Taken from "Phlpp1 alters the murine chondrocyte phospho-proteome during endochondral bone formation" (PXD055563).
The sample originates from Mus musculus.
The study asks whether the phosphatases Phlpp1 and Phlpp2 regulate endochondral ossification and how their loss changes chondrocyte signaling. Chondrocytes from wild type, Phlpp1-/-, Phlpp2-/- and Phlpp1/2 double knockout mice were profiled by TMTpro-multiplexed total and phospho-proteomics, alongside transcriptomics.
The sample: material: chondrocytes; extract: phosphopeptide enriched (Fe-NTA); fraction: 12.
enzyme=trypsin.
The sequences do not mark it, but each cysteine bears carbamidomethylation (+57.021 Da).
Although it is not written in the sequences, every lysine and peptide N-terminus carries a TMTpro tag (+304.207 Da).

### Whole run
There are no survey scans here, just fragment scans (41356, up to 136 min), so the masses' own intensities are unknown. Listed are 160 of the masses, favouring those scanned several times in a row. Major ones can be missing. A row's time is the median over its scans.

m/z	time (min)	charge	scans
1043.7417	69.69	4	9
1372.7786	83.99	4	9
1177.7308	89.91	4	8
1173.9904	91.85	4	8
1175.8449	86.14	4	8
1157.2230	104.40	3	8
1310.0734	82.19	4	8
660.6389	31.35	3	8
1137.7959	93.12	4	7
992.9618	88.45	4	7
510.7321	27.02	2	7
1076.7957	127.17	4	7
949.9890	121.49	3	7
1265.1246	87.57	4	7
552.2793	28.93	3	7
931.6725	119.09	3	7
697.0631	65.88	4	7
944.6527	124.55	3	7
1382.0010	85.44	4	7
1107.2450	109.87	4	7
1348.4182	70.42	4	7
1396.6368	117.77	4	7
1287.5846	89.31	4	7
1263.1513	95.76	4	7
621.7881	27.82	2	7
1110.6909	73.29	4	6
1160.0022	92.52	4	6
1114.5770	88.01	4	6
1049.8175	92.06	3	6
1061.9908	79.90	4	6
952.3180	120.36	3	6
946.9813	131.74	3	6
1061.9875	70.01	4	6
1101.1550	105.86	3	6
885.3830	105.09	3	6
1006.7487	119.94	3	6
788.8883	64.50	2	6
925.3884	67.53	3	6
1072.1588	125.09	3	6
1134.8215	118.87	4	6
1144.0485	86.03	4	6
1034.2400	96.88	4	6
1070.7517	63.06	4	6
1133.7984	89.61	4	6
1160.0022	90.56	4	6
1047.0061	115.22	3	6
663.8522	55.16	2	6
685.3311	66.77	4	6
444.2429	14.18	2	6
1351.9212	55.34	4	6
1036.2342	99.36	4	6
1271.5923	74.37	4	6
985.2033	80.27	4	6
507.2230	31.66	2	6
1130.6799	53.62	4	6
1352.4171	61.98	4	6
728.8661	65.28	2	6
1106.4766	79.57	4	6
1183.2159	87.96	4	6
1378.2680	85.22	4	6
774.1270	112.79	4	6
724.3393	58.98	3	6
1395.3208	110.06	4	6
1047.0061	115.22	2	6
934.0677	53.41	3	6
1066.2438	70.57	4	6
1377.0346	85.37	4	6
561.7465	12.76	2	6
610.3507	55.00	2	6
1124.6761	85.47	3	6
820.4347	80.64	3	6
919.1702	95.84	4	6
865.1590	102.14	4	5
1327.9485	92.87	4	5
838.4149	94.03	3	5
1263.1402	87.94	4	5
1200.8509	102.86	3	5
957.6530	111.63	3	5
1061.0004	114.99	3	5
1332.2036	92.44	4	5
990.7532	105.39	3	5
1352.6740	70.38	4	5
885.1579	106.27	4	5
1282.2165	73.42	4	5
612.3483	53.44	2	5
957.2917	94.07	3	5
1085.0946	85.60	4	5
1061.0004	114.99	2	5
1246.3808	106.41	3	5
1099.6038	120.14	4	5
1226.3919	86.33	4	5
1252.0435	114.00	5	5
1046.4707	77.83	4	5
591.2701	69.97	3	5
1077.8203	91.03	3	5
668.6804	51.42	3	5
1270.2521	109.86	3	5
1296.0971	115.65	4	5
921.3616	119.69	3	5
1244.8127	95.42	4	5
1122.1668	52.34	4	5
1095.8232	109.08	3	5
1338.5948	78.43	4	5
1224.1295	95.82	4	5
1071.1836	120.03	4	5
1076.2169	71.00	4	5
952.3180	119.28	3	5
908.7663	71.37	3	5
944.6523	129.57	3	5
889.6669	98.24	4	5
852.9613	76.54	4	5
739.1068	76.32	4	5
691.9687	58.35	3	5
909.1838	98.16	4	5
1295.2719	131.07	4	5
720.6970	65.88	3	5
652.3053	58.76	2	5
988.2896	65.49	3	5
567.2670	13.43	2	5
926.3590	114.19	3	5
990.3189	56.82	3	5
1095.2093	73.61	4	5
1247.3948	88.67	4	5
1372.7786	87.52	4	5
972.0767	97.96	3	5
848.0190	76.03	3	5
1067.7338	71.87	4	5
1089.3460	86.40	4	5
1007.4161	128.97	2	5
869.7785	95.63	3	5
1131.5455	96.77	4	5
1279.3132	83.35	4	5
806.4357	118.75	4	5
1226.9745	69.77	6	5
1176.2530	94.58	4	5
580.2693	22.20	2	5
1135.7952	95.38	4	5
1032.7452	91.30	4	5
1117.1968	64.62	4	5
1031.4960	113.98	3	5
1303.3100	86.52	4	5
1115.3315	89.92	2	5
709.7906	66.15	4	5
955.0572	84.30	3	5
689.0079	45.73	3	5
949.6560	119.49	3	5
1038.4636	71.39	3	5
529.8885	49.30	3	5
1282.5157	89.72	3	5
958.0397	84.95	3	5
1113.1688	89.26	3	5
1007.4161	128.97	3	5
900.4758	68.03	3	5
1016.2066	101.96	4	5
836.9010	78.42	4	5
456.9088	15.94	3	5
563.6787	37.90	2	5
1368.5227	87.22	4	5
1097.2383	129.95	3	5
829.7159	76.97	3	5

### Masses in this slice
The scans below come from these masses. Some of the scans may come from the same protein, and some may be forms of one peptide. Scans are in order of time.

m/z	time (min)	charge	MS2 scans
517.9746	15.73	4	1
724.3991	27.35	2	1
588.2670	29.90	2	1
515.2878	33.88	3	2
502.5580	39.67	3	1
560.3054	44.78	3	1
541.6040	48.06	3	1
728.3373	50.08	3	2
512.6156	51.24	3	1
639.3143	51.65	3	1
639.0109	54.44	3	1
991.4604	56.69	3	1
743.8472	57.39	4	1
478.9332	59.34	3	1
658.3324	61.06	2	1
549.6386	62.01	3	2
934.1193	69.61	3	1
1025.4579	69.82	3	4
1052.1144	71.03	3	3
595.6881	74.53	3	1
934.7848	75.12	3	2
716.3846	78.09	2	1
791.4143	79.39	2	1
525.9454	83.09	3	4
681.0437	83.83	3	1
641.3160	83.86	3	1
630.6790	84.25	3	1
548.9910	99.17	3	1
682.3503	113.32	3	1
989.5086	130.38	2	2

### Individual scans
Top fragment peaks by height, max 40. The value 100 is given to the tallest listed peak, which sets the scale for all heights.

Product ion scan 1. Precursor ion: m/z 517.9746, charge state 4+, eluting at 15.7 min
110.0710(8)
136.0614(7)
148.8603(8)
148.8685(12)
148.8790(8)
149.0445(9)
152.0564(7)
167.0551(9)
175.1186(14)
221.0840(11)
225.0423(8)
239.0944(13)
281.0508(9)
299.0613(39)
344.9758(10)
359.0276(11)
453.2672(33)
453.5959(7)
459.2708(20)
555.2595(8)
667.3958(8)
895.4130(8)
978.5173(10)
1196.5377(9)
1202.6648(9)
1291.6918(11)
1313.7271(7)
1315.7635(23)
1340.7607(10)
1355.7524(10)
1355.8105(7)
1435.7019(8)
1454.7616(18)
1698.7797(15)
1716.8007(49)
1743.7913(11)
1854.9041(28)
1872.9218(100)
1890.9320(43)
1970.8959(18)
ID: SRESVDS(+79.97)RDS(+79.97)SHSR (unlikely); alternatively SRESVDS(+79.97)RDSSHS(+79.97)R (unlikely); alternatively SRESVDS(+79.97)RDSS(+79.97)HSR (unlikely)
From: Thyroid hormone receptor-associated protein 3 (Thrap3, Q569Z6), if the peptide is right
Peak annotations (top candidate):
mz,ion
110.0710,H immonium
175.1186,y1
555.2595,y5-98
978.5173,b6

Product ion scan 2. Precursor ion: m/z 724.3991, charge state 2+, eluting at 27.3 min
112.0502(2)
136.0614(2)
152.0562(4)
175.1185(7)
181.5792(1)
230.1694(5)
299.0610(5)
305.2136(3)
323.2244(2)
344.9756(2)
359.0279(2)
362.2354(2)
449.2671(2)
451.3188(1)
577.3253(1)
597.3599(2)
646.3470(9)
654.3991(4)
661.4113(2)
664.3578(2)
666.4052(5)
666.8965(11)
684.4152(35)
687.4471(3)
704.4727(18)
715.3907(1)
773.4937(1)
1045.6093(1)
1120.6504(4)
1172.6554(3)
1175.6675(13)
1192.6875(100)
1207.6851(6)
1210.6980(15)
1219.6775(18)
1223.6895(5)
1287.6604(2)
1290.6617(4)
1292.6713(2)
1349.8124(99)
ID: GSQS(+79.97)PKR (probable)
From: Thyroid hormone receptor-associated protein 3 (Thrap3, Q569Z6)
Peak annotations:
mz,ion
175.1185,y1
305.2136,tag ion
362.2354,b1
449.2671,b2
577.3253,b3
646.3470,b4-98
687.4471,y3-17
704.4727,y3
715.3907,p-18(2+)
773.4937,y4-98

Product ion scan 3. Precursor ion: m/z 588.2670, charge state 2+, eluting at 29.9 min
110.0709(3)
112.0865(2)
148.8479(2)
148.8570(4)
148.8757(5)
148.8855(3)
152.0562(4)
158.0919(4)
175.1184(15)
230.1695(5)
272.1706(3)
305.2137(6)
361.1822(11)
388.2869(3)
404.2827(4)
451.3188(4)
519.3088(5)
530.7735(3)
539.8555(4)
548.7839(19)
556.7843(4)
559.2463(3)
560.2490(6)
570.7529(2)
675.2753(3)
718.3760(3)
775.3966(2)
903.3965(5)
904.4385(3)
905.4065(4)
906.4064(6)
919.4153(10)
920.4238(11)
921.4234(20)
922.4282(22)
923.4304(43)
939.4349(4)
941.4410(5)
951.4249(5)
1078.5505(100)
ID: VDS(+79.97)EGER (possible)
From: R3H and coiled-coil domain-containing protein 1 (R3hcc1, Q8BSI6), if the peptide is right
Peak annotations:
mz,ion
112.0865,R-17 immonium
158.0919,y1-17
175.1184,y1
305.2137,tag ion
361.1822,y3
404.2827,b1
519.3088,b2
559.2463,y5-98

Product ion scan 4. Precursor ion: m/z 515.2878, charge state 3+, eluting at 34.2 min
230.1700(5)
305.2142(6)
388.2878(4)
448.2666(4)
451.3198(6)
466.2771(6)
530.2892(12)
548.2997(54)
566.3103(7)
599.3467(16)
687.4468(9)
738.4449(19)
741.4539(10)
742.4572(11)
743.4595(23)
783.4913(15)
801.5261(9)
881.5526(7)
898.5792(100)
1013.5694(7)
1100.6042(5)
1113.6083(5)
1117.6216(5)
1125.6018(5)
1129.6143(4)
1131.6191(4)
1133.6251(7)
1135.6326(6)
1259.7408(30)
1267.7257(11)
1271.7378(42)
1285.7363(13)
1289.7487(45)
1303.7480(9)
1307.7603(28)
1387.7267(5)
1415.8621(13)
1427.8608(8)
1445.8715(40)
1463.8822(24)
ID: SSS(+79.97)PPPRK (possible); alternatively S(+79.97)SSPPPRK (unlikely); alternatively SS(+79.97)SPPPRK (unlikely)
From: Thyroid hormone receptor-associated protein 3 (Thrap3, Q569Z6)
Peak annotations (top candidate):
mz,ion
305.2142,tag ion
448.2666,internal PPPR
451.3198,y1
548.2997,b3-98
687.4468,y3-17
801.5261,y4
881.5526,y5-17
898.5792,y5

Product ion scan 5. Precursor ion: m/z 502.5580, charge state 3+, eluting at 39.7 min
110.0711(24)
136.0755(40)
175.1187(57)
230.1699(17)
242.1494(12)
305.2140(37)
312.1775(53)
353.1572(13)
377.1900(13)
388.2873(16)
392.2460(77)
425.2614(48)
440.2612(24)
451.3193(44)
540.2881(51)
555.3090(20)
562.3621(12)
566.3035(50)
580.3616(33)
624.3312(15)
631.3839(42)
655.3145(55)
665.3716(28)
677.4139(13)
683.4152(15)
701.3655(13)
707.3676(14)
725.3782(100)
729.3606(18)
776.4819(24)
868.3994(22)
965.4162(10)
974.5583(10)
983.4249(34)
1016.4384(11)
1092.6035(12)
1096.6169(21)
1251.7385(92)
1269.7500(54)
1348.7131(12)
ID: SYS(+79.97)EDDIHR (confident)
From: YTH domain-containing family protein 1 (Ythdf1, P59326) (or a close relative)
Peak annotations:
mz,ion
110.0711,H immonium
136.0755,Y immonium
175.1187,y1
305.2140,tag ion
312.1775,y2
392.2460,b1
425.2614,y3
540.2881,y4
555.3090,b2
624.3312,b3-98
655.3145,y5
868.3994,b5-98
983.4249,b6-98
1016.4384,y8-98

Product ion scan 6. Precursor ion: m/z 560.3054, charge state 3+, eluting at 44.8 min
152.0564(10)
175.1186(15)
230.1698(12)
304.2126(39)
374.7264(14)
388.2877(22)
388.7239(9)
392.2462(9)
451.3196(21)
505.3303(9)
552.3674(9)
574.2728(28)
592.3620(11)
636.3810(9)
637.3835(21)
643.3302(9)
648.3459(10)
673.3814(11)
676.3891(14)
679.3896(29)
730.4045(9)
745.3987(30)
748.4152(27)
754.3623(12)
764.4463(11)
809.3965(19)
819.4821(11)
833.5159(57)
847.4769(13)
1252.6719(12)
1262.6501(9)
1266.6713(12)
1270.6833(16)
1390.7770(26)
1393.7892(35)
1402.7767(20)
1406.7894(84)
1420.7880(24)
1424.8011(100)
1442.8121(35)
ID: SLSSS(+79.97)PEKR (probable)
From: PHD finger protein 20 (Phf20, Q8BLG0)
Peak annotations:
mz,ion
175.1186,y1
304.2126,y2(2+)
392.2462,b1
505.3303,b2
592.3620,b3
679.3896,b4
748.4152,b5-98
833.5159,y4

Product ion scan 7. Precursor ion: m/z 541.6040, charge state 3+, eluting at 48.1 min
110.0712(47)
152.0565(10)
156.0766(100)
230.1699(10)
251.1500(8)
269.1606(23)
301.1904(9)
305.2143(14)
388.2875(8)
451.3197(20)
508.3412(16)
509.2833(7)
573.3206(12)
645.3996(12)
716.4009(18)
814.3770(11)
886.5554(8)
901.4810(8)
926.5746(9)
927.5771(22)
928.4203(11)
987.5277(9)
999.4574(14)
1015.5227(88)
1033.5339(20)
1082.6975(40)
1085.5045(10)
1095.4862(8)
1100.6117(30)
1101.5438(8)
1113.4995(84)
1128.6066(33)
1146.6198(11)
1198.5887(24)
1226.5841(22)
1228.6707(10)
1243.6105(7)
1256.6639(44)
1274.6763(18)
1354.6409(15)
ID: RAS(+79.97)DGGANIQLH (confident)
From: Serine/threonine-protein kinase SIK3 (Sik3, Q6P4S6)
Peak annotations:
mz,ion
110.0712,H immonium
156.0766,y1
251.1500,y2-18
269.1606,y2
301.1904,b3-98(2+)
305.2143,tag ion
716.4009,b4-98
814.3770,b4
901.4810,b7-98
928.4203,b6
999.4574,b7
1015.5227,b8-98
1085.5045,a8
1095.4862,b8-18
1113.4995,b8
1128.6066,b9-98
1198.5887,a9
1226.5841,b9
1256.6639,b10-98
1354.6409,b10

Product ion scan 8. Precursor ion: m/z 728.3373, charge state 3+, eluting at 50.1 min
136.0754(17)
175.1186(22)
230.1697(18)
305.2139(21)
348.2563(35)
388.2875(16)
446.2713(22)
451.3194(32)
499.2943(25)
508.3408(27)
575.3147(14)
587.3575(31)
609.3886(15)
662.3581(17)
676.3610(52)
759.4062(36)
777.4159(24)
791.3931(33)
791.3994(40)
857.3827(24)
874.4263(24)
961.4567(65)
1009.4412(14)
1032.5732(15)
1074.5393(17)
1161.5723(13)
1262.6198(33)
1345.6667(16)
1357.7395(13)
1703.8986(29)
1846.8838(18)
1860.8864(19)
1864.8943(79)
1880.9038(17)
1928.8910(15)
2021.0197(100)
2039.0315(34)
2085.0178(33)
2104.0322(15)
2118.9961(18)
ID: RGS(+79.97)GDTSISM(+15.99)DTEASIR (likely); alternatively RGSGDTS(+79.97)ISM(+15.99)DTEASIR (unlikely); alternatively RGSGDTSIS(+79.97)M(+15.99)DTEASIR (unlikely); alternatively RGSGDT(+79.97)SISM(+15.99)DTEASIR (unlikely)
From: Leucine-rich repeat flightless-interacting protein 1 (Lrrfip1, Q3UZ39)
Peak annotations (top candidate):
mz,ion
175.1186,y1
305.2139,tag ion
446.2713,y4
575.3147,y5
587.3575,b3-98
676.3610,y6
759.4062,b5-98
791.3931,y7
857.3827,b5
874.4263,y8-64
961.4567,y9-64
1074.5393,y10-64
1161.5723,y11-64
1262.6198,y12-64

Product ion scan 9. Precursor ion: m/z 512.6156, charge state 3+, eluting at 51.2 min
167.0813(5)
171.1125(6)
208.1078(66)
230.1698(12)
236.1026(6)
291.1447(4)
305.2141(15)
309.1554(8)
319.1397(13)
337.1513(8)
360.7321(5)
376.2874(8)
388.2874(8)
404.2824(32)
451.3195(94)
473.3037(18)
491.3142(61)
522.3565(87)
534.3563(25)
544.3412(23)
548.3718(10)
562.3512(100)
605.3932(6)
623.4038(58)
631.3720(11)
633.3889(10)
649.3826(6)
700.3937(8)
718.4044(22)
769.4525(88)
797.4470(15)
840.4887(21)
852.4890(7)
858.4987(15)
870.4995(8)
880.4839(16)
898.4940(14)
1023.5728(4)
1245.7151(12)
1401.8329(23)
ID: VSASS(+79.97)PTAK (confident)
From: PHD finger protein 20 (Phf20, Q8BLG0)
Peak annotations:
mz,ion
305.2141,tag ion
360.7321,y4(2+)
376.2874,a1
404.2824,b1
451.3195,y1
473.3037,b2-18
491.3142,b2
522.3565,y2
534.3563,a3
544.3412,b3-18
562.3512,b3
605.3932,y3-18
623.4038,y3
631.3720,b4-18
649.3826,b4
718.4044,b5-98

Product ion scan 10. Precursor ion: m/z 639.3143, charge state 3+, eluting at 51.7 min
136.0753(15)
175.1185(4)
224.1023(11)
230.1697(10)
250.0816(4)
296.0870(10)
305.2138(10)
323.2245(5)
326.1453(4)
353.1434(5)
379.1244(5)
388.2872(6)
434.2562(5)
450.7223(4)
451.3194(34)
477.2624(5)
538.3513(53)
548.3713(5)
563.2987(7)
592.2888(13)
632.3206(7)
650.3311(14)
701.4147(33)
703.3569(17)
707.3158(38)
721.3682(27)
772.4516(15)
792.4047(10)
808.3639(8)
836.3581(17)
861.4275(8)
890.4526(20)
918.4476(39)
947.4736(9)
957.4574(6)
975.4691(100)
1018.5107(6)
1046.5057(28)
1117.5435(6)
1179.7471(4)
ID: EESAAS(+79.97)GGAAYSK (confident)
From: Thyroid hormone receptor-associated protein 3 (Thrap3, Q569Z6)
Peak annotations:
mz,ion
136.0753,Y immonium
305.2138,tag ion
434.2562,b1
451.3194,y1
538.3513,y2
563.2987,b2
632.3206,b3-18
650.3311,b3
701.4147,y3
703.3569,b4-18
721.3682,b4
772.4516,y4
792.4047,b5
861.4275,b6-98
918.4476,b7-98
975.4691,b8-98
1046.5057,b9-98
1117.5435,b10-98

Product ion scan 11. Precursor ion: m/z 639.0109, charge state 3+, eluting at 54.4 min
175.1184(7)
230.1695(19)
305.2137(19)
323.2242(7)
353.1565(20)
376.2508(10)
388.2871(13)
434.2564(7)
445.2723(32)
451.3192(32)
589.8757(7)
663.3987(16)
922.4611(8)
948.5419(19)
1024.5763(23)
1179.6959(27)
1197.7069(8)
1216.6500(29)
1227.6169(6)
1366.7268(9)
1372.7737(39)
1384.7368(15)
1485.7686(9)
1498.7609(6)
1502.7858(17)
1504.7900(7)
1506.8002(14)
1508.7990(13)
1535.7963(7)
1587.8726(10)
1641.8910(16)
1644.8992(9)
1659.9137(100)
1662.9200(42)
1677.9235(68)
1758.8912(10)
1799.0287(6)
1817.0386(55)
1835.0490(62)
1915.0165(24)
ID: AS(+79.97)PVVEERPDK (confident)
From: a variant or close relative of Leucine-rich repeat flightless-interacting protein 1 (Lrrfip1, Q3UZ39)
Peak annotations:
mz,ion
305.2137,tag ion
376.2508,b1
445.2723,b2-98
451.3192,y1
663.3987,y3
948.5419,y5
1366.7268,b10-98
1372.7737,y9
1915.0165,p

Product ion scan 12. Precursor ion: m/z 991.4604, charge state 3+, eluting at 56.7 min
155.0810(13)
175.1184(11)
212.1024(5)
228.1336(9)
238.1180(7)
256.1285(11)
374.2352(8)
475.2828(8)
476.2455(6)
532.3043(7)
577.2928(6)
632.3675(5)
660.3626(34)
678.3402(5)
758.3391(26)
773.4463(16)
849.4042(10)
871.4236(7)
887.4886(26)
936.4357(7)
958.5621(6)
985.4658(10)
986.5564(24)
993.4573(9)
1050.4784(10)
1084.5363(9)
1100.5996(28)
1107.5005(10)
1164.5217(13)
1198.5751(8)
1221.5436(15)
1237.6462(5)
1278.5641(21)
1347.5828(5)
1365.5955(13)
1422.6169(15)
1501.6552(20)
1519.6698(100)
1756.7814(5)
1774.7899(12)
ID: S(+79.97)TGQLNVNPGTPGSGGGGGGSGNTTTAER (probable); alternatively ST(+79.97)GQLNVNPGTPGSGGGGGGSGNTTTAER (unlikely)
From: Protein furry homolog (Fry, E9Q8I9)
Peak annotations (top candidate):
mz,ion
155.0810,internal PG
175.1184,y1
212.1024,internal NP
228.1336,internal LN
238.1180,internal PGT-18
256.1285,internal PGT
475.2828,b2-98
476.2455,y4
532.3043,b3-98
577.2928,y5
660.3626,b4-98
678.3402,y6
758.3391,b4
773.4463,b5-98
849.4042,y8
871.4236,b5
887.4886,b6-98
936.4357,y9
985.4658,b6
986.5564,b7-98
993.4573,y10
1050.4784,y11
1084.5363,b7
1100.5996,b8-98
1107.5005,y12
1164.5217,y13
1198.5751,b8
1221.5436,y14
1278.5641,y15
1347.5828,y16-18
1365.5955,y16
1422.6169,y17
1501.6552,y18-18
1519.6698,y18
1756.7814,y21-18
1774.7899,y21

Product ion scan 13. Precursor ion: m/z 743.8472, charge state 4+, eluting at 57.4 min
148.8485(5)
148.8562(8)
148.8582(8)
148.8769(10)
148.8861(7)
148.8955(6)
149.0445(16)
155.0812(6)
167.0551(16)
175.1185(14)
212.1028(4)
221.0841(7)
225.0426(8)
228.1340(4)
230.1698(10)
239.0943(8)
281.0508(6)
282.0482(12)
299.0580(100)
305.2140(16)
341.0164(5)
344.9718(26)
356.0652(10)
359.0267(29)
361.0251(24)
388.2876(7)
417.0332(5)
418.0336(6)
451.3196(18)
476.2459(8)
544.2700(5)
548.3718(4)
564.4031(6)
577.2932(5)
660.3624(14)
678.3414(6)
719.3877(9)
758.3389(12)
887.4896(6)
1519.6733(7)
The same neutral mass as scan 12, in a different charge state. Shared peaks include that scan's b4, y1, y4, y5, y6 and y18.
ID: S(+79.97)TGQLNVNPGTPGSGGGGGGSGNTTTAER (possible); alternatively ST(+79.97)GQLNVNPGTPGSGGGGGGSGNTTTAER (unlikely)
From: Protein furry homolog (Fry, E9Q8I9)
Peak annotations (top candidate):
mz,ion
175.1185,y1
305.2140,tag ion
476.2459,y4
577.2932,y5
660.3624,b4-98
678.3414,y6
758.3389,b4
887.4896,b6-98
1519.6733,y18

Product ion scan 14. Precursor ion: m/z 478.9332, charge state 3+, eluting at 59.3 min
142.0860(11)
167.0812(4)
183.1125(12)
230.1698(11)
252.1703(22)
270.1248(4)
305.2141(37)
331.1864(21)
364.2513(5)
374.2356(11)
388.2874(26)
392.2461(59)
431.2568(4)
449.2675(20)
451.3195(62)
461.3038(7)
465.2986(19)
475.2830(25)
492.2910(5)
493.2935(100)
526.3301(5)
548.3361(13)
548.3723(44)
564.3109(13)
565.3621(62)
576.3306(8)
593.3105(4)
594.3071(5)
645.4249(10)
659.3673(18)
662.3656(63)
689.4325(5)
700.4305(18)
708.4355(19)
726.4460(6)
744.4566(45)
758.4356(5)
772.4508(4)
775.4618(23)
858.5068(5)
ID: STPS(+79.97)LNK (probable); alternatively ST(+79.97)PSLNK (unlikely)
From: Protein furry homolog (Fry, E9Q8I9)
Peak annotations (top candidate):
mz,ion
305.2141,tag ion
364.2513,a1
374.2356,y4-98(2+)
392.2461,b1
451.3195,y1
465.2986,a2
475.2830,b2-18
493.2935,b2
548.3361,y2-17
565.3621,y2
659.3673,b4-98
772.4508,b5-98

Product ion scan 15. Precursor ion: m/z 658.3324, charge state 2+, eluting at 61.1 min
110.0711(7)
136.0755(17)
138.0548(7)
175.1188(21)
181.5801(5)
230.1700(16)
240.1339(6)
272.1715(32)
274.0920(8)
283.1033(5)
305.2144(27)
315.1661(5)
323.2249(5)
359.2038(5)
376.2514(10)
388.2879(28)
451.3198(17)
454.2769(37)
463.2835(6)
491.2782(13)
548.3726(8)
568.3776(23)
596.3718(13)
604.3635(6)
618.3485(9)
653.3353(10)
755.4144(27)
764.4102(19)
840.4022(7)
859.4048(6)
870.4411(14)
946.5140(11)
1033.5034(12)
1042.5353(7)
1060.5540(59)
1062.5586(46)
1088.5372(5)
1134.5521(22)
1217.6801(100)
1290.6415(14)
ID: ASVSDLS(+79.97)PR (confident)
From: Thyroid hormone receptor-associated protein 3 (Thrap3, Q569Z6)
Peak annotations:
mz,ion
175.1188,y1
272.1715,y2
305.2144,tag ion
376.2514,b1
454.2769,y4-98
463.2835,b2
764.4102,b5
946.5140,b7-98

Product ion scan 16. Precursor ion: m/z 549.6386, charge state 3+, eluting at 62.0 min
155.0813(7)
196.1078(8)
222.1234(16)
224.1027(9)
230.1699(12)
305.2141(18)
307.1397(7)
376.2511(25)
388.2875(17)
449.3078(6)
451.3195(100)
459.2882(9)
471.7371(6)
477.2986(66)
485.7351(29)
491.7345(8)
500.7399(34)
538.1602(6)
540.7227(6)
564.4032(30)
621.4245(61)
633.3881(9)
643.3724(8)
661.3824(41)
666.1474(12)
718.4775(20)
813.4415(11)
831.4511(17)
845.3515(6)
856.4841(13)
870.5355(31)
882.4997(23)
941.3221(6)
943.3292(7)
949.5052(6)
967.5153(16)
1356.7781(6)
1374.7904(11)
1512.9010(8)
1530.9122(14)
ID: ATPSTS(+79.97)PGLK (probable); alternatively ATPST(+79.97)SPGLK (unlikely)
From: CASP8-associated protein 2 (Casp8ap2, Q9WUF3)
Peak annotations (top candidate):
mz,ion
155.0813,internal PG
305.2141,tag ion
376.2511,b1
449.3078,a2
451.3195,y1
459.2882,b2-18
477.2986,b2
564.4032,y2
621.4245,y3
633.3881,a4
643.3724,b4-18
661.3824,b4
718.4775,y4
831.4511,b6-98

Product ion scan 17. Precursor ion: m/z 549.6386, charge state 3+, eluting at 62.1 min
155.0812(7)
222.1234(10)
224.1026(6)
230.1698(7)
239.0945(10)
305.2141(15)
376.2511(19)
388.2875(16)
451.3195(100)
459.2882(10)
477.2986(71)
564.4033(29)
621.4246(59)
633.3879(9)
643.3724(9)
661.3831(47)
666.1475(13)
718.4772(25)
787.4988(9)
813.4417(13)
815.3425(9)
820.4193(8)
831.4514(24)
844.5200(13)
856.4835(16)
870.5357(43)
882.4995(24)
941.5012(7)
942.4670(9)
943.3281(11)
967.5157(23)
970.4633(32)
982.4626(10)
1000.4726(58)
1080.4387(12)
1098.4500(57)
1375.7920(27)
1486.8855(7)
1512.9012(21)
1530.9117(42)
The same precursor as scan 16 and at about the same time. Recurring here: scan 16's b1, b2, b4, y1, y2, y3 and y4.
ID: ATPSTS(+79.97)PGLK (probable); alternatively ATPST(+79.97)SPGLK (unlikely)
From: CASP8-associated protein 2 (Casp8ap2, Q9WUF3)
Peak annotations (top candidate):
mz,ion
155.0812,internal PG
305.2141,tag ion
376.2511,b1
451.3195,y1
459.2882,b2-18
477.2986,b2
564.4033,y2
621.4246,y3
633.3879,a4
643.3724,b4-18
661.3831,b4
718.4772,y4
787.4988,y5-98
831.4514,b6-98

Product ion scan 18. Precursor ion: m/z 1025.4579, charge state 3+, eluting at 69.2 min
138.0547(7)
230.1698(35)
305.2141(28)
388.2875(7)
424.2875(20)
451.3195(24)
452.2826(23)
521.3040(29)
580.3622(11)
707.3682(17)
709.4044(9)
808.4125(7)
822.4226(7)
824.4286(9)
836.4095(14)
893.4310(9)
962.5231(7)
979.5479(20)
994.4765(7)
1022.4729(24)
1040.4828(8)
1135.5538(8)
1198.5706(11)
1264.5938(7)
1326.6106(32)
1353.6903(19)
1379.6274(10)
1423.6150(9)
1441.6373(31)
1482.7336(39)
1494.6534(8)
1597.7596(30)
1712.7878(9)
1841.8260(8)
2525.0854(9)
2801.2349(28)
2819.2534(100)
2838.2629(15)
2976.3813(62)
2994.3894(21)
ID: FS(+79.97)GEEGEIEDDESGTENREEK (confident)
From: Thyroid hormone receptor-associated protein 3 (Thrap3, Q569Z6)
Peak annotations:
mz,ion
305.2141,tag ion
424.2875,a1
451.3195,y1
452.2826,b1
521.3040,b2-98
580.3622,y2
707.3682,b4-98
709.4044,y3
836.4095,b5-98
893.4310,b6-98
962.5231,y5-17
979.5479,y5
1022.4729,b7-98
1135.5538,b8-98
1264.5938,b9-98
1353.6903,y9
1379.6274,b10-98
1482.7336,y10
1494.6534,b11-98
1597.7596,y11
1712.7878,y12
1841.8260,y13
2525.0854,y20-98

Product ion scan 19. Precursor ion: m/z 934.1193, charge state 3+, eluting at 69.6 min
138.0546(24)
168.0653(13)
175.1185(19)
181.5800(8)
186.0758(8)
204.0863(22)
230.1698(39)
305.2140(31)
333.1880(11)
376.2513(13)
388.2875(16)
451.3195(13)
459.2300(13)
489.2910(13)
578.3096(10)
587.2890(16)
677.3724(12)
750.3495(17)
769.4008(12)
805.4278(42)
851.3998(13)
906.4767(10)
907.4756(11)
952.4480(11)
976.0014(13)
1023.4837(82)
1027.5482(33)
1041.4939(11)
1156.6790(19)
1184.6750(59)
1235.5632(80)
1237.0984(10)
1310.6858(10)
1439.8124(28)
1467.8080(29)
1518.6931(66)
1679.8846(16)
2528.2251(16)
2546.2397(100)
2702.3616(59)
ID: GSESSKPWPDATTYGAGS(+79.97)ASR (probable); alternatively GSESSKPWPDATTYGAGSAS(+79.97)R (unlikely)
From: Thyroid hormone receptor-associated protein 3 (Thrap3, Q569Z6)
Peak annotations (top candidate):
mz,ion
175.1185,y1
305.2140,tag ion
333.1880,y3
459.2300,y5-98
578.3096,b3
587.2890,y7-98
750.3495,y8-98
851.3998,y9-98
952.4480,y10-98
976.0014,y16-98(2+)
1023.4837,y11-98
1156.6790,a6
1184.6750,b6
1235.5632,y13-98
1439.8124,a8
1467.8080,b8
1518.6931,y15-98
1679.8846,b10

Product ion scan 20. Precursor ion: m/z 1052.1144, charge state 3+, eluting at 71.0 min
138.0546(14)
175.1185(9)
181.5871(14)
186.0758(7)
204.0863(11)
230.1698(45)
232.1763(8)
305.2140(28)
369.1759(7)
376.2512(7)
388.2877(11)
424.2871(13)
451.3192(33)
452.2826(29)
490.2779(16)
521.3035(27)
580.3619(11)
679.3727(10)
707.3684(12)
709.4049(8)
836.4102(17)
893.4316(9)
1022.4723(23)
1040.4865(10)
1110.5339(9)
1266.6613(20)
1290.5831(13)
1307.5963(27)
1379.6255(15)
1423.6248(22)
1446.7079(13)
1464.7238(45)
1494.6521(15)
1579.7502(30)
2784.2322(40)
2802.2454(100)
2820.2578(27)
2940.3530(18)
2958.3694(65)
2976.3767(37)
Compared with scan 18, this peptide measures about 79.97 Da heavier. Recurring here: that scan's b1, y1, y2 and y3.
ID: FS(+79.97)GEEGEIEDDES(+79.97)GTENREEK (confident)
From: Thyroid hormone receptor-associated protein 3 (Thrap3, Q569Z6)
Peak annotations:
mz,ion
305.2140,tag ion
424.2871,a1
451.3192,y1
452.2826,b1
490.2779,y5(2+)
521.3035,b2-98
580.3619,y2
707.3684,b4-98
709.4049,y3
836.4102,b5-98
893.4316,b6-98
1022.4723,b7-98
1266.6613,y8
1379.6255,b10-98
1464.7238,y10-98
1494.6521,b11-98
1579.7502,y11-98

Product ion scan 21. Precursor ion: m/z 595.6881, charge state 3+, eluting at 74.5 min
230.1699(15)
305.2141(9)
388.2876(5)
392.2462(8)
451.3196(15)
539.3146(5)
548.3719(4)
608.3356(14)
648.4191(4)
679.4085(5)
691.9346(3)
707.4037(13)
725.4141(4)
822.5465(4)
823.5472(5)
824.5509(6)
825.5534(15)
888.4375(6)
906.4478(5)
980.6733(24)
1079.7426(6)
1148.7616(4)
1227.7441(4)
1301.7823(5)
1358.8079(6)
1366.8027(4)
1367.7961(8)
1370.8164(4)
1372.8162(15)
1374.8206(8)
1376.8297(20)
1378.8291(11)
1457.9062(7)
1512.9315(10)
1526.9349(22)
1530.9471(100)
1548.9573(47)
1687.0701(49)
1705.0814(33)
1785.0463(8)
ID: SFS(+79.97)VPKK (confident)
From: Protein furry homolog (Fry, E9Q8I9)
Peak annotations:
mz,ion
305.2141,tag ion
392.2462,b1
451.3196,y1
539.3146,b2
608.3356,b3-98
648.4191,y6-98(2+)
707.4037,b4-98
980.6733,y3
1079.7426,y4
1148.7616,y5-98
1785.0463,p

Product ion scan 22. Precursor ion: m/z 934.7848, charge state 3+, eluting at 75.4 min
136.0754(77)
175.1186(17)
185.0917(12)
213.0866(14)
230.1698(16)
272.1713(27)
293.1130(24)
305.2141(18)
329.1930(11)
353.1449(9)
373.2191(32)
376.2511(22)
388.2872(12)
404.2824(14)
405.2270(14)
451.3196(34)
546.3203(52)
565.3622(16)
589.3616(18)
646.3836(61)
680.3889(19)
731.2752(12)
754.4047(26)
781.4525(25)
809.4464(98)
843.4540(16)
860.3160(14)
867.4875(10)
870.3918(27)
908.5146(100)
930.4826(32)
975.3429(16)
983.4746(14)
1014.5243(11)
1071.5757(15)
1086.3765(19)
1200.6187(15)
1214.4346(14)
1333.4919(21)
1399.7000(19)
ID: AST(+79.97)PEIM(+15.99)ATTPDGTVSYDNK (likely); alternatively AS(+79.97)TPEIM(+15.99)ATTPDGTVSYDNK (unlikely)
From: Protein furry homolog (Fry, E9Q8I9)
Peak annotations (top candidate):
mz,ion
136.0754,Y immonium
305.2141,tag ion
376.2511,b1
451.3196,y1
546.3203,b3-98
565.3622,y2
680.3889,y3
843.4540,y4
870.3918,b5
930.4826,y5
983.4746,b6
1399.7000,y10

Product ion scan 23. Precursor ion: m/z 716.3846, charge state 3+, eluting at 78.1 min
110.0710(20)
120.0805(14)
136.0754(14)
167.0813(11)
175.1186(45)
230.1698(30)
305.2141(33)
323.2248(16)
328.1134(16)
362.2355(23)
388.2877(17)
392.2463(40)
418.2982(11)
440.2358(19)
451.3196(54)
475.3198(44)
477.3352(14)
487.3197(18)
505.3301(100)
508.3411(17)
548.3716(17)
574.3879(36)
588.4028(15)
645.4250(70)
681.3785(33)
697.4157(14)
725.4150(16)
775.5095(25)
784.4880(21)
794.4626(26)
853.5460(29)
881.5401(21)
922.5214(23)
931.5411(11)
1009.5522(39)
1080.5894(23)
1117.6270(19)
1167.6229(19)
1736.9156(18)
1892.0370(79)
ID: SIPIS(+79.97)PSASQIQIQHR picked at isotope +1 (confident)
From: Serine/threonine-protein kinase SIK3 (Sik3, Q6P4S6)
Peak annotations:
mz,ion
110.0710,H immonium
175.1186,y1
305.2141,tag ion
392.2463,b1
440.2358,y3
477.3352,a2
487.3197,b2-18
505.3301,b2
574.3879,a3
681.3785,y5
784.4880,b5-98
794.4626,y6
881.5401,b6-98
922.5214,y7
1009.5522,y8
1080.5894,y9
1167.6229,y10

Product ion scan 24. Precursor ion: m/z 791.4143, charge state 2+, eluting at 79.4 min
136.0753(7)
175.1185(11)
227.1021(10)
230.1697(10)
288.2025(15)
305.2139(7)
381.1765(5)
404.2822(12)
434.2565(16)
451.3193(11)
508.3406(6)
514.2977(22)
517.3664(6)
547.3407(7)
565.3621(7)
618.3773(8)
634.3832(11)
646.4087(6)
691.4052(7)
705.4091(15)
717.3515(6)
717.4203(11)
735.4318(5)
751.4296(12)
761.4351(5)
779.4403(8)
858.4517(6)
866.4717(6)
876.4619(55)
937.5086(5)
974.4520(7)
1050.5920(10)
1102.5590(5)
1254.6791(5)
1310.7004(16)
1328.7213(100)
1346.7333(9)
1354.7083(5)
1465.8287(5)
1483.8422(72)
ID: ELASPVS(+79.97)PELR (confident)
From: E3 ubiquitin-protein ligase UBR4 (Ubr4, A2AN08)
Peak annotations:
mz,ion
175.1185,y1
288.2025,y2
305.2139,tag ion
434.2565,b1
514.2977,y4
547.3407,b2
618.3773,b3
705.4091,b4
779.4403,y7-98
866.4717,y8-98
937.5086,y9-98
1050.5920,y10-98

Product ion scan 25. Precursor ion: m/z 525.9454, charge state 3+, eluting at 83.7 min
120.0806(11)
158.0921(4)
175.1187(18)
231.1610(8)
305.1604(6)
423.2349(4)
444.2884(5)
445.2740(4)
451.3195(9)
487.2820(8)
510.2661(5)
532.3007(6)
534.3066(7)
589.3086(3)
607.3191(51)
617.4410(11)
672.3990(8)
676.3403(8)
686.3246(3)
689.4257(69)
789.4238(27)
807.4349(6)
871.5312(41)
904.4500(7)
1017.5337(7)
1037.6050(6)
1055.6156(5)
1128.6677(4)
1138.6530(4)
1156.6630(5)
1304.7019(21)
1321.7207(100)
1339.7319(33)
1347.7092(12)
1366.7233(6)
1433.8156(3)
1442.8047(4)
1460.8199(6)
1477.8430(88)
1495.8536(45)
ID: RIDIS(+79.97)PSTFR (confident)
From: Thyroid hormone receptor-associated protein 3 (Thrap3, Q569Z6)
Peak annotations:
mz,ion
120.0806,F immonium
158.0921,y1-17
175.1187,y1
231.1610,b1(2+)
305.1604,y2-17
423.2349,y3
510.2661,y4
589.3086,y5-18
607.3191,y5
672.3990,b3-17
676.3403,y6-98
689.4257,b3
789.4238,y7-98
871.5312,b5-98
904.4500,y8-98
1017.5337,y9-98
1055.6156,b7-98
1156.6630,b8-98

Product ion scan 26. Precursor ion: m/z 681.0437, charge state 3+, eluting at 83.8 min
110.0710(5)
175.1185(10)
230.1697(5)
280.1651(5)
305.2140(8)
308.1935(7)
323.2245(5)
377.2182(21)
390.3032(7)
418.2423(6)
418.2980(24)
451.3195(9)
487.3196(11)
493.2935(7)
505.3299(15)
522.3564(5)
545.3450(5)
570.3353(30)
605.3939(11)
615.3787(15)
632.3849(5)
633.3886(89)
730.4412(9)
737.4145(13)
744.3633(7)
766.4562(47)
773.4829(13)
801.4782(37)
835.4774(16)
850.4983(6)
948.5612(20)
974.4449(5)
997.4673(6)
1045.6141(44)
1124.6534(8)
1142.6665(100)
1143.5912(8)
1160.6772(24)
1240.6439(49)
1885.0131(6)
ID: LSQPAPPIS(+79.97)PVPVAQR (confident)
From: Taperin (Tprn, A2AI08)
Peak annotations:
mz,ion
175.1185,y1
305.2140,tag ion
390.3032,a1
418.2423,y8-98(2+)
418.2980,b1
487.3196,b2-18
505.3299,b2
570.3353,y5
605.3939,a3
615.3787,b3-18
633.3886,b3
730.4412,b4
766.4562,y7
773.4829,a5
801.4782,b5
835.4774,y8-98
948.5612,y9-98
1045.6141,y10-98
1142.6665,y11-98
1143.5912,y10
1240.6439,y11

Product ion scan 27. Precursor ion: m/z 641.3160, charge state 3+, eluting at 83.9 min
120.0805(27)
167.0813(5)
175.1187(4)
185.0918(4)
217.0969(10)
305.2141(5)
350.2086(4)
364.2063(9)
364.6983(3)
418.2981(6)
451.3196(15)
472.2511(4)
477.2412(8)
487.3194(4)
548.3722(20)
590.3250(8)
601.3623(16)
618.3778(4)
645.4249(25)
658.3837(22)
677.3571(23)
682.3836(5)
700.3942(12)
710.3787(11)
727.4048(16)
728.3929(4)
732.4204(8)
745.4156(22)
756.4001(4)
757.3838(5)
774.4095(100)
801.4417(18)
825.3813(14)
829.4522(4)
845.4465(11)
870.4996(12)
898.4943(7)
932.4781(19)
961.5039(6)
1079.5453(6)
ID: LS(+79.97)NGSFSAPSLTNSR (confident)
From: Serine/threonine-protein kinase D3 (Prkd3, Q8K1Y2)
Peak annotations:
mz,ion
120.0805,F immonium
167.0813,internal PS-18
175.1187,y1
185.0918,internal PS
305.2141,tag ion
418.2981,b1
477.2412,y4
487.3194,b2-98
590.3250,y5
601.3623,b3-98
658.3837,b4-98
677.3571,y6
745.4156,b5-98
756.4001,y7-18
757.3838,y7-17
774.4095,y7
825.3813,b5-18
845.4465,y8
932.4781,y9
1079.5453,y10

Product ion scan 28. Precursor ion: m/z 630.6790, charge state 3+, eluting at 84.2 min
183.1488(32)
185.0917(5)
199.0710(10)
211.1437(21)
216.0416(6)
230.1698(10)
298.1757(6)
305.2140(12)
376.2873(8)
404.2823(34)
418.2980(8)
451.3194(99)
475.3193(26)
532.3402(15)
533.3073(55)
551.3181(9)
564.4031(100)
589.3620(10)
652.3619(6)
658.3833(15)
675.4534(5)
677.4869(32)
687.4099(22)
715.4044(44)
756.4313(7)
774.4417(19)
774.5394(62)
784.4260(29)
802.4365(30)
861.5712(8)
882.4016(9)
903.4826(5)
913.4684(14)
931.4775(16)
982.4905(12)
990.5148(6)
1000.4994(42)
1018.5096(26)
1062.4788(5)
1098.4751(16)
ID: VAGGS(+79.97)GSESPLLK (probable); alternatively VAGGSGS(+79.97)ESPLLK (unlikely)
From: Phosphatidylserine synthase 2 (Ptdss2, Q9Z1X2)
Peak annotations (top candidate):
mz,ion
183.1488,internal PL-28
185.0917,internal SP
211.1437,internal PL
298.1757,internal SPL
305.2140,tag ion
376.2873,a1
404.2823,b1
451.3194,y1
475.3193,b2
532.3402,b3
564.4031,y2
589.3620,b4
658.3833,b5-98
677.4869,y3
715.4044,b6-98
774.5394,y4
802.4365,b7-98
861.5712,y5
882.4016,b7-18
931.4775,b8-98
1018.5096,b9-98
1098.4751,b9-18

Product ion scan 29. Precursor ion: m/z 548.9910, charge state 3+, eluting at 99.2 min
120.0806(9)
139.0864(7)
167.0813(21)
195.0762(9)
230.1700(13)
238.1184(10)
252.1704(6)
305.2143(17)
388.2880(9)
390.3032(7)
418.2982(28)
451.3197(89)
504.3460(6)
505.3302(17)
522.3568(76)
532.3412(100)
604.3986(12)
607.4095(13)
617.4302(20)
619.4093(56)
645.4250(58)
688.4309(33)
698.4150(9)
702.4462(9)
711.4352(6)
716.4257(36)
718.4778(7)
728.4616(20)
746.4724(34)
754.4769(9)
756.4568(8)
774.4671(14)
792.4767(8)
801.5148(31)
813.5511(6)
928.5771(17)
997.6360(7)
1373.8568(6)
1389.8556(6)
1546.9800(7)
ID: LNLTLS(+79.97)PAK (confident)
From: CASP8-associated protein 2 (Casp8ap2, Q9WUF3)
Peak annotations:
mz,ion
305.2143,tag ion
390.3032,a1
418.2982,b1
451.3197,y1
504.3460,a2
505.3302,y2-17
522.3568,y2
532.3412,b2
617.4302,a3
619.4093,y3
645.4250,b3
688.4309,y4-98
718.4778,a4
728.4616,b4-18
746.4724,b4
801.5148,y5-98
928.5771,b6-98

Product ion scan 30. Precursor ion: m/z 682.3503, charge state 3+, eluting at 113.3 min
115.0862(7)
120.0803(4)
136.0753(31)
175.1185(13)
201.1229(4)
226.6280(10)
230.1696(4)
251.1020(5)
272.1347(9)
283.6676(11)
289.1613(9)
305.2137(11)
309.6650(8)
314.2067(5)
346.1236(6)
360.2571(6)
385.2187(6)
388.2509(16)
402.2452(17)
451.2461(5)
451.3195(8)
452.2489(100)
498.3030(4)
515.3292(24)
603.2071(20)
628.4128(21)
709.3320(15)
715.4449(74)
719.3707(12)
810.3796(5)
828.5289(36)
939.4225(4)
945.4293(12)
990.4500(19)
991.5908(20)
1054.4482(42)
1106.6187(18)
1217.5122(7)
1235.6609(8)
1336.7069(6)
ID: M(+15.99)PCTEDYLSLILNR (confident)
From: Albumin (ALB, P02769, Bos taurus), a common contaminant
Peak annotations:
mz,ion
136.0753,Y immonium
175.1185,y1
201.1229,internal LS
272.1347,y2-17
289.1613,y2
305.2137,tag ion
314.2067,internal LSL
346.1236,internal TED
385.2187,y3-17
402.2452,y3
452.2489,b1
498.3030,y4-17
515.3292,y4
603.2071,internal PCTED
628.4128,y5
709.3320,b3
715.4449,y6
810.3796,b4
828.5289,y7
939.4225,b5
990.4500,b6-64
991.5908,y8
1054.4482,b6
1106.6187,y9
1217.5122,b7
1235.6609,y10
1336.7069,y11

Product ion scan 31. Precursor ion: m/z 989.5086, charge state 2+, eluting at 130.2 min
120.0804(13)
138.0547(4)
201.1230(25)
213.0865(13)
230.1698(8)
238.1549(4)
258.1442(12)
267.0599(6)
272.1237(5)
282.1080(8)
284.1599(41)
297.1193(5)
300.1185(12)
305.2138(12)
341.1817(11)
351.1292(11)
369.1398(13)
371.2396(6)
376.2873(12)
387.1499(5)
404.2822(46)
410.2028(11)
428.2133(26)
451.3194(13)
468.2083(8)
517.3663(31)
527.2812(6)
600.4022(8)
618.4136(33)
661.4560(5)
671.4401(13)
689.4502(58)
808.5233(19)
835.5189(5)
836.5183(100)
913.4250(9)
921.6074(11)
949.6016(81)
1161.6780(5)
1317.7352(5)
ID: VLTAFLPDSSVSGTS(+79.97)L (unlikely); alternatively VLTAFLPDSS(+79.97)VSGTSL (unlikely); alternatively VLTAFLPDSSVS(+79.97)GTSL (unlikely); alternatively VLTAFLPDS(+79.97)SVSGTSL (unlikely)
From: Protein furry homolog (Fry, E9Q8I9)
Peak annotations (top candidate):
mz,ion
120.0804,F immonium
201.1230,y2-98
213.0865,internal PD
282.1080,internal PDS-18
300.1185,internal PDS
305.2138,tag ion
376.2873,a1
387.1499,internal PDSS
404.2822,b1
517.3663,b2
600.4022,b3-18
618.4136,b3
661.4560,a4
671.4401,b4-18
689.4502,b4
808.5233,a5
836.5183,b5
921.6074,a6
949.6016,b6
1161.6780,b8
1317.7352,b10-18

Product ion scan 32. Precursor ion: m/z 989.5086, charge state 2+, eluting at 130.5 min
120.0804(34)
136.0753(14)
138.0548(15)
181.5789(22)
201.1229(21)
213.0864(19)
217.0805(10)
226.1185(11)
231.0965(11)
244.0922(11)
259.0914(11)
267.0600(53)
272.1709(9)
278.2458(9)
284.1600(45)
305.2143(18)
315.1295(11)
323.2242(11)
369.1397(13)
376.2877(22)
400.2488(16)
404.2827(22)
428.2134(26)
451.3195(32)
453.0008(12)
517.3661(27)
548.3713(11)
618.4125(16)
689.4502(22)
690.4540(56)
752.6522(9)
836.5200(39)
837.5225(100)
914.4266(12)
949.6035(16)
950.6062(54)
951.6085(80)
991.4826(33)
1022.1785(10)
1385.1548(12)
ID: VLTAFLPDSSVSGTS(+79.97)L (unlikely); alternatively VLTAFLPDSS(+79.97)VSGTSL (unlikely); alternatively VLTAFLPDSSVS(+79.97)GTSL (unlikely); alternatively VLTAFLPDS(+79.97)SVSGTSL (unlikely)
From: Protein furry homolog (Fry, E9Q8I9)
Peak annotations (top candidate):
mz,ion
120.0804,F immonium
201.1229,y2-98
305.2143,tag ion
376.2877,a1
404.2827,b1
517.3661,b2
618.4125,b3
689.4502,b4
836.5200,b5
949.6035,b6

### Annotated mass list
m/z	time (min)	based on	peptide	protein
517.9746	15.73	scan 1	SRESVDS(+79.97)RDS(+79.97)SHSR (only a guess)	Thrap3, if the peptide is right
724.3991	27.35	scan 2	GSQS(+79.97)PKR	Thrap3
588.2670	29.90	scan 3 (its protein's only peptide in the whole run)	VDS(+79.97)EGER (only a guess)	R3hcc1, if the peptide is right (rests on one peptide)
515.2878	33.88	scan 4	SSS(+79.97)PPPRK (site uncertain)	Thrap3
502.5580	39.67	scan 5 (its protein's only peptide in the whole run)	SYS(+79.97)EDDIHR	Ythdf1 (or a close relative) (rests on one peptide)
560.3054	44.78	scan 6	SLSSS(+79.97)PEKR	Phf20
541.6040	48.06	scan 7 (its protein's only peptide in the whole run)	RAS(+79.97)DGGANIQLH	Sik3 (rests on one peptide)
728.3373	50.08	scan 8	RGS(+79.97)GDTSISM(+15.99)DTEASIR (site uncertain)	Lrrfip1
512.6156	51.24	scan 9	VSASS(+79.97)PTAK	Phf20
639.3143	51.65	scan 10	EESAAS(+79.97)GGAAYSK	Thrap3
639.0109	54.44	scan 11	AS(+79.97)PVVEERPDK	a variant or close relative of Lrrfip1
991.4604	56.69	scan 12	S(+79.97)TGQLNVNPGTPGSGGGGGGSGNTTTAER (site uncertain)	Fry
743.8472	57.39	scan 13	S(+79.97)TGQLNVNPGTPGSGGGGGGSGNTTTAER (site uncertain)	Fry
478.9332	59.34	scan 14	STPS(+79.97)LNK (site uncertain)	Fry
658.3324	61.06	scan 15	ASVSDLS(+79.97)PR	Thrap3
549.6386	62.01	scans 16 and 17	ATPSTS(+79.97)PGLK (site uncertain)	Casp8ap2
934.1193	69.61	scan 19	GSESSKPWPDATTYGAGS(+79.97)ASR (site uncertain)	Thrap3
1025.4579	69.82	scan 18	FS(+79.97)GEEGEIEDDESGTENREEK	Thrap3
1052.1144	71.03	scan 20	FS(+79.97)GEEGEIEDDES(+79.97)GTENREEK	Thrap3
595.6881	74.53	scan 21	SFS(+79.97)VPKK	Fry
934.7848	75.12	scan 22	AST(+79.97)PEIM(+15.99)ATTPDGTVSYDNK (site uncertain)	Fry
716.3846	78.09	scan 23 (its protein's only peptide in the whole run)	SIPIS(+79.97)PSASQIQIQHR picked at isotope +1	Sik3 (rests on one peptide)
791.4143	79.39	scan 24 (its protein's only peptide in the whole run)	ELASPVS(+79.97)PELR	Ubr4 (rests on one peptide)
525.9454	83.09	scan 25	RIDIS(+79.97)PSTFR	Thrap3
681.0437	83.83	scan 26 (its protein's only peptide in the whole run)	LSQPAPPIS(+79.97)PVPVAQR	Tprn (rests on one peptide)
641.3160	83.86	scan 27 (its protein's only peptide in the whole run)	LS(+79.97)NGSFSAPSLTNSR	Prkd3 (rests on one peptide)
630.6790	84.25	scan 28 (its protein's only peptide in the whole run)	VAGGS(+79.97)GSESPLLK (site uncertain)	Ptdss2 (rests on one peptide)
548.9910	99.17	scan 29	LNLTLS(+79.97)PAK	Casp8ap2
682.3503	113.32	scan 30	M(+15.99)PCTEDYLSLILNR	ALB of Bos taurus, a contaminant
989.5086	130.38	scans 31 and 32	VLTAFLPDSSVSGTS(+79.97)L (site uncertain)	Fry

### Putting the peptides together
- Scans 2, 4, 10, 15, 18, 19, 20 and 25: 7 peptides of Thyroid hormone receptor-associated protein 3 (Thrap3, Q569Z6). These scans cover residues 216-245, 334-346, 402-408, 530-537, 675-684 and 923-943 of its 951 residues. Scan 1 may belong here too.
- Scans 6 and 9: 2 peptides of PHD finger protein 20 (Phf20, Q8BLG0). These scans cover residues 155-163 and 518-526 of its 1010 residues.
- Scans 7 and 23: 2 peptides of Serine/threonine-protein kinase SIK3 (Sik3, Q6P4S6). These scans cover residues 549-560 and 880-895 of its 1369 residues.
- Scans 8 and 11: 2 peptides of Leucine-rich repeat flightless-interacting protein 1 (Lrrfip1, Q3UZ39) or of its close relatives.
- Scans 12, 13, 14, 21, 22, 31 and 32: 5 peptides of Protein furry homolog (Fry, E9Q8I9). These scans cover residues 938-957, 1955-1983, 1989-1995, 2515-2521 and 3005-3020 of its 3020 residues.
- Scans 16, 17 and 29: 2 peptides of CASP8-associated protein 2 (Casp8ap2, Q9WUF3). These scans cover residues 555-563 and 1527-1536 of its 1962 residues.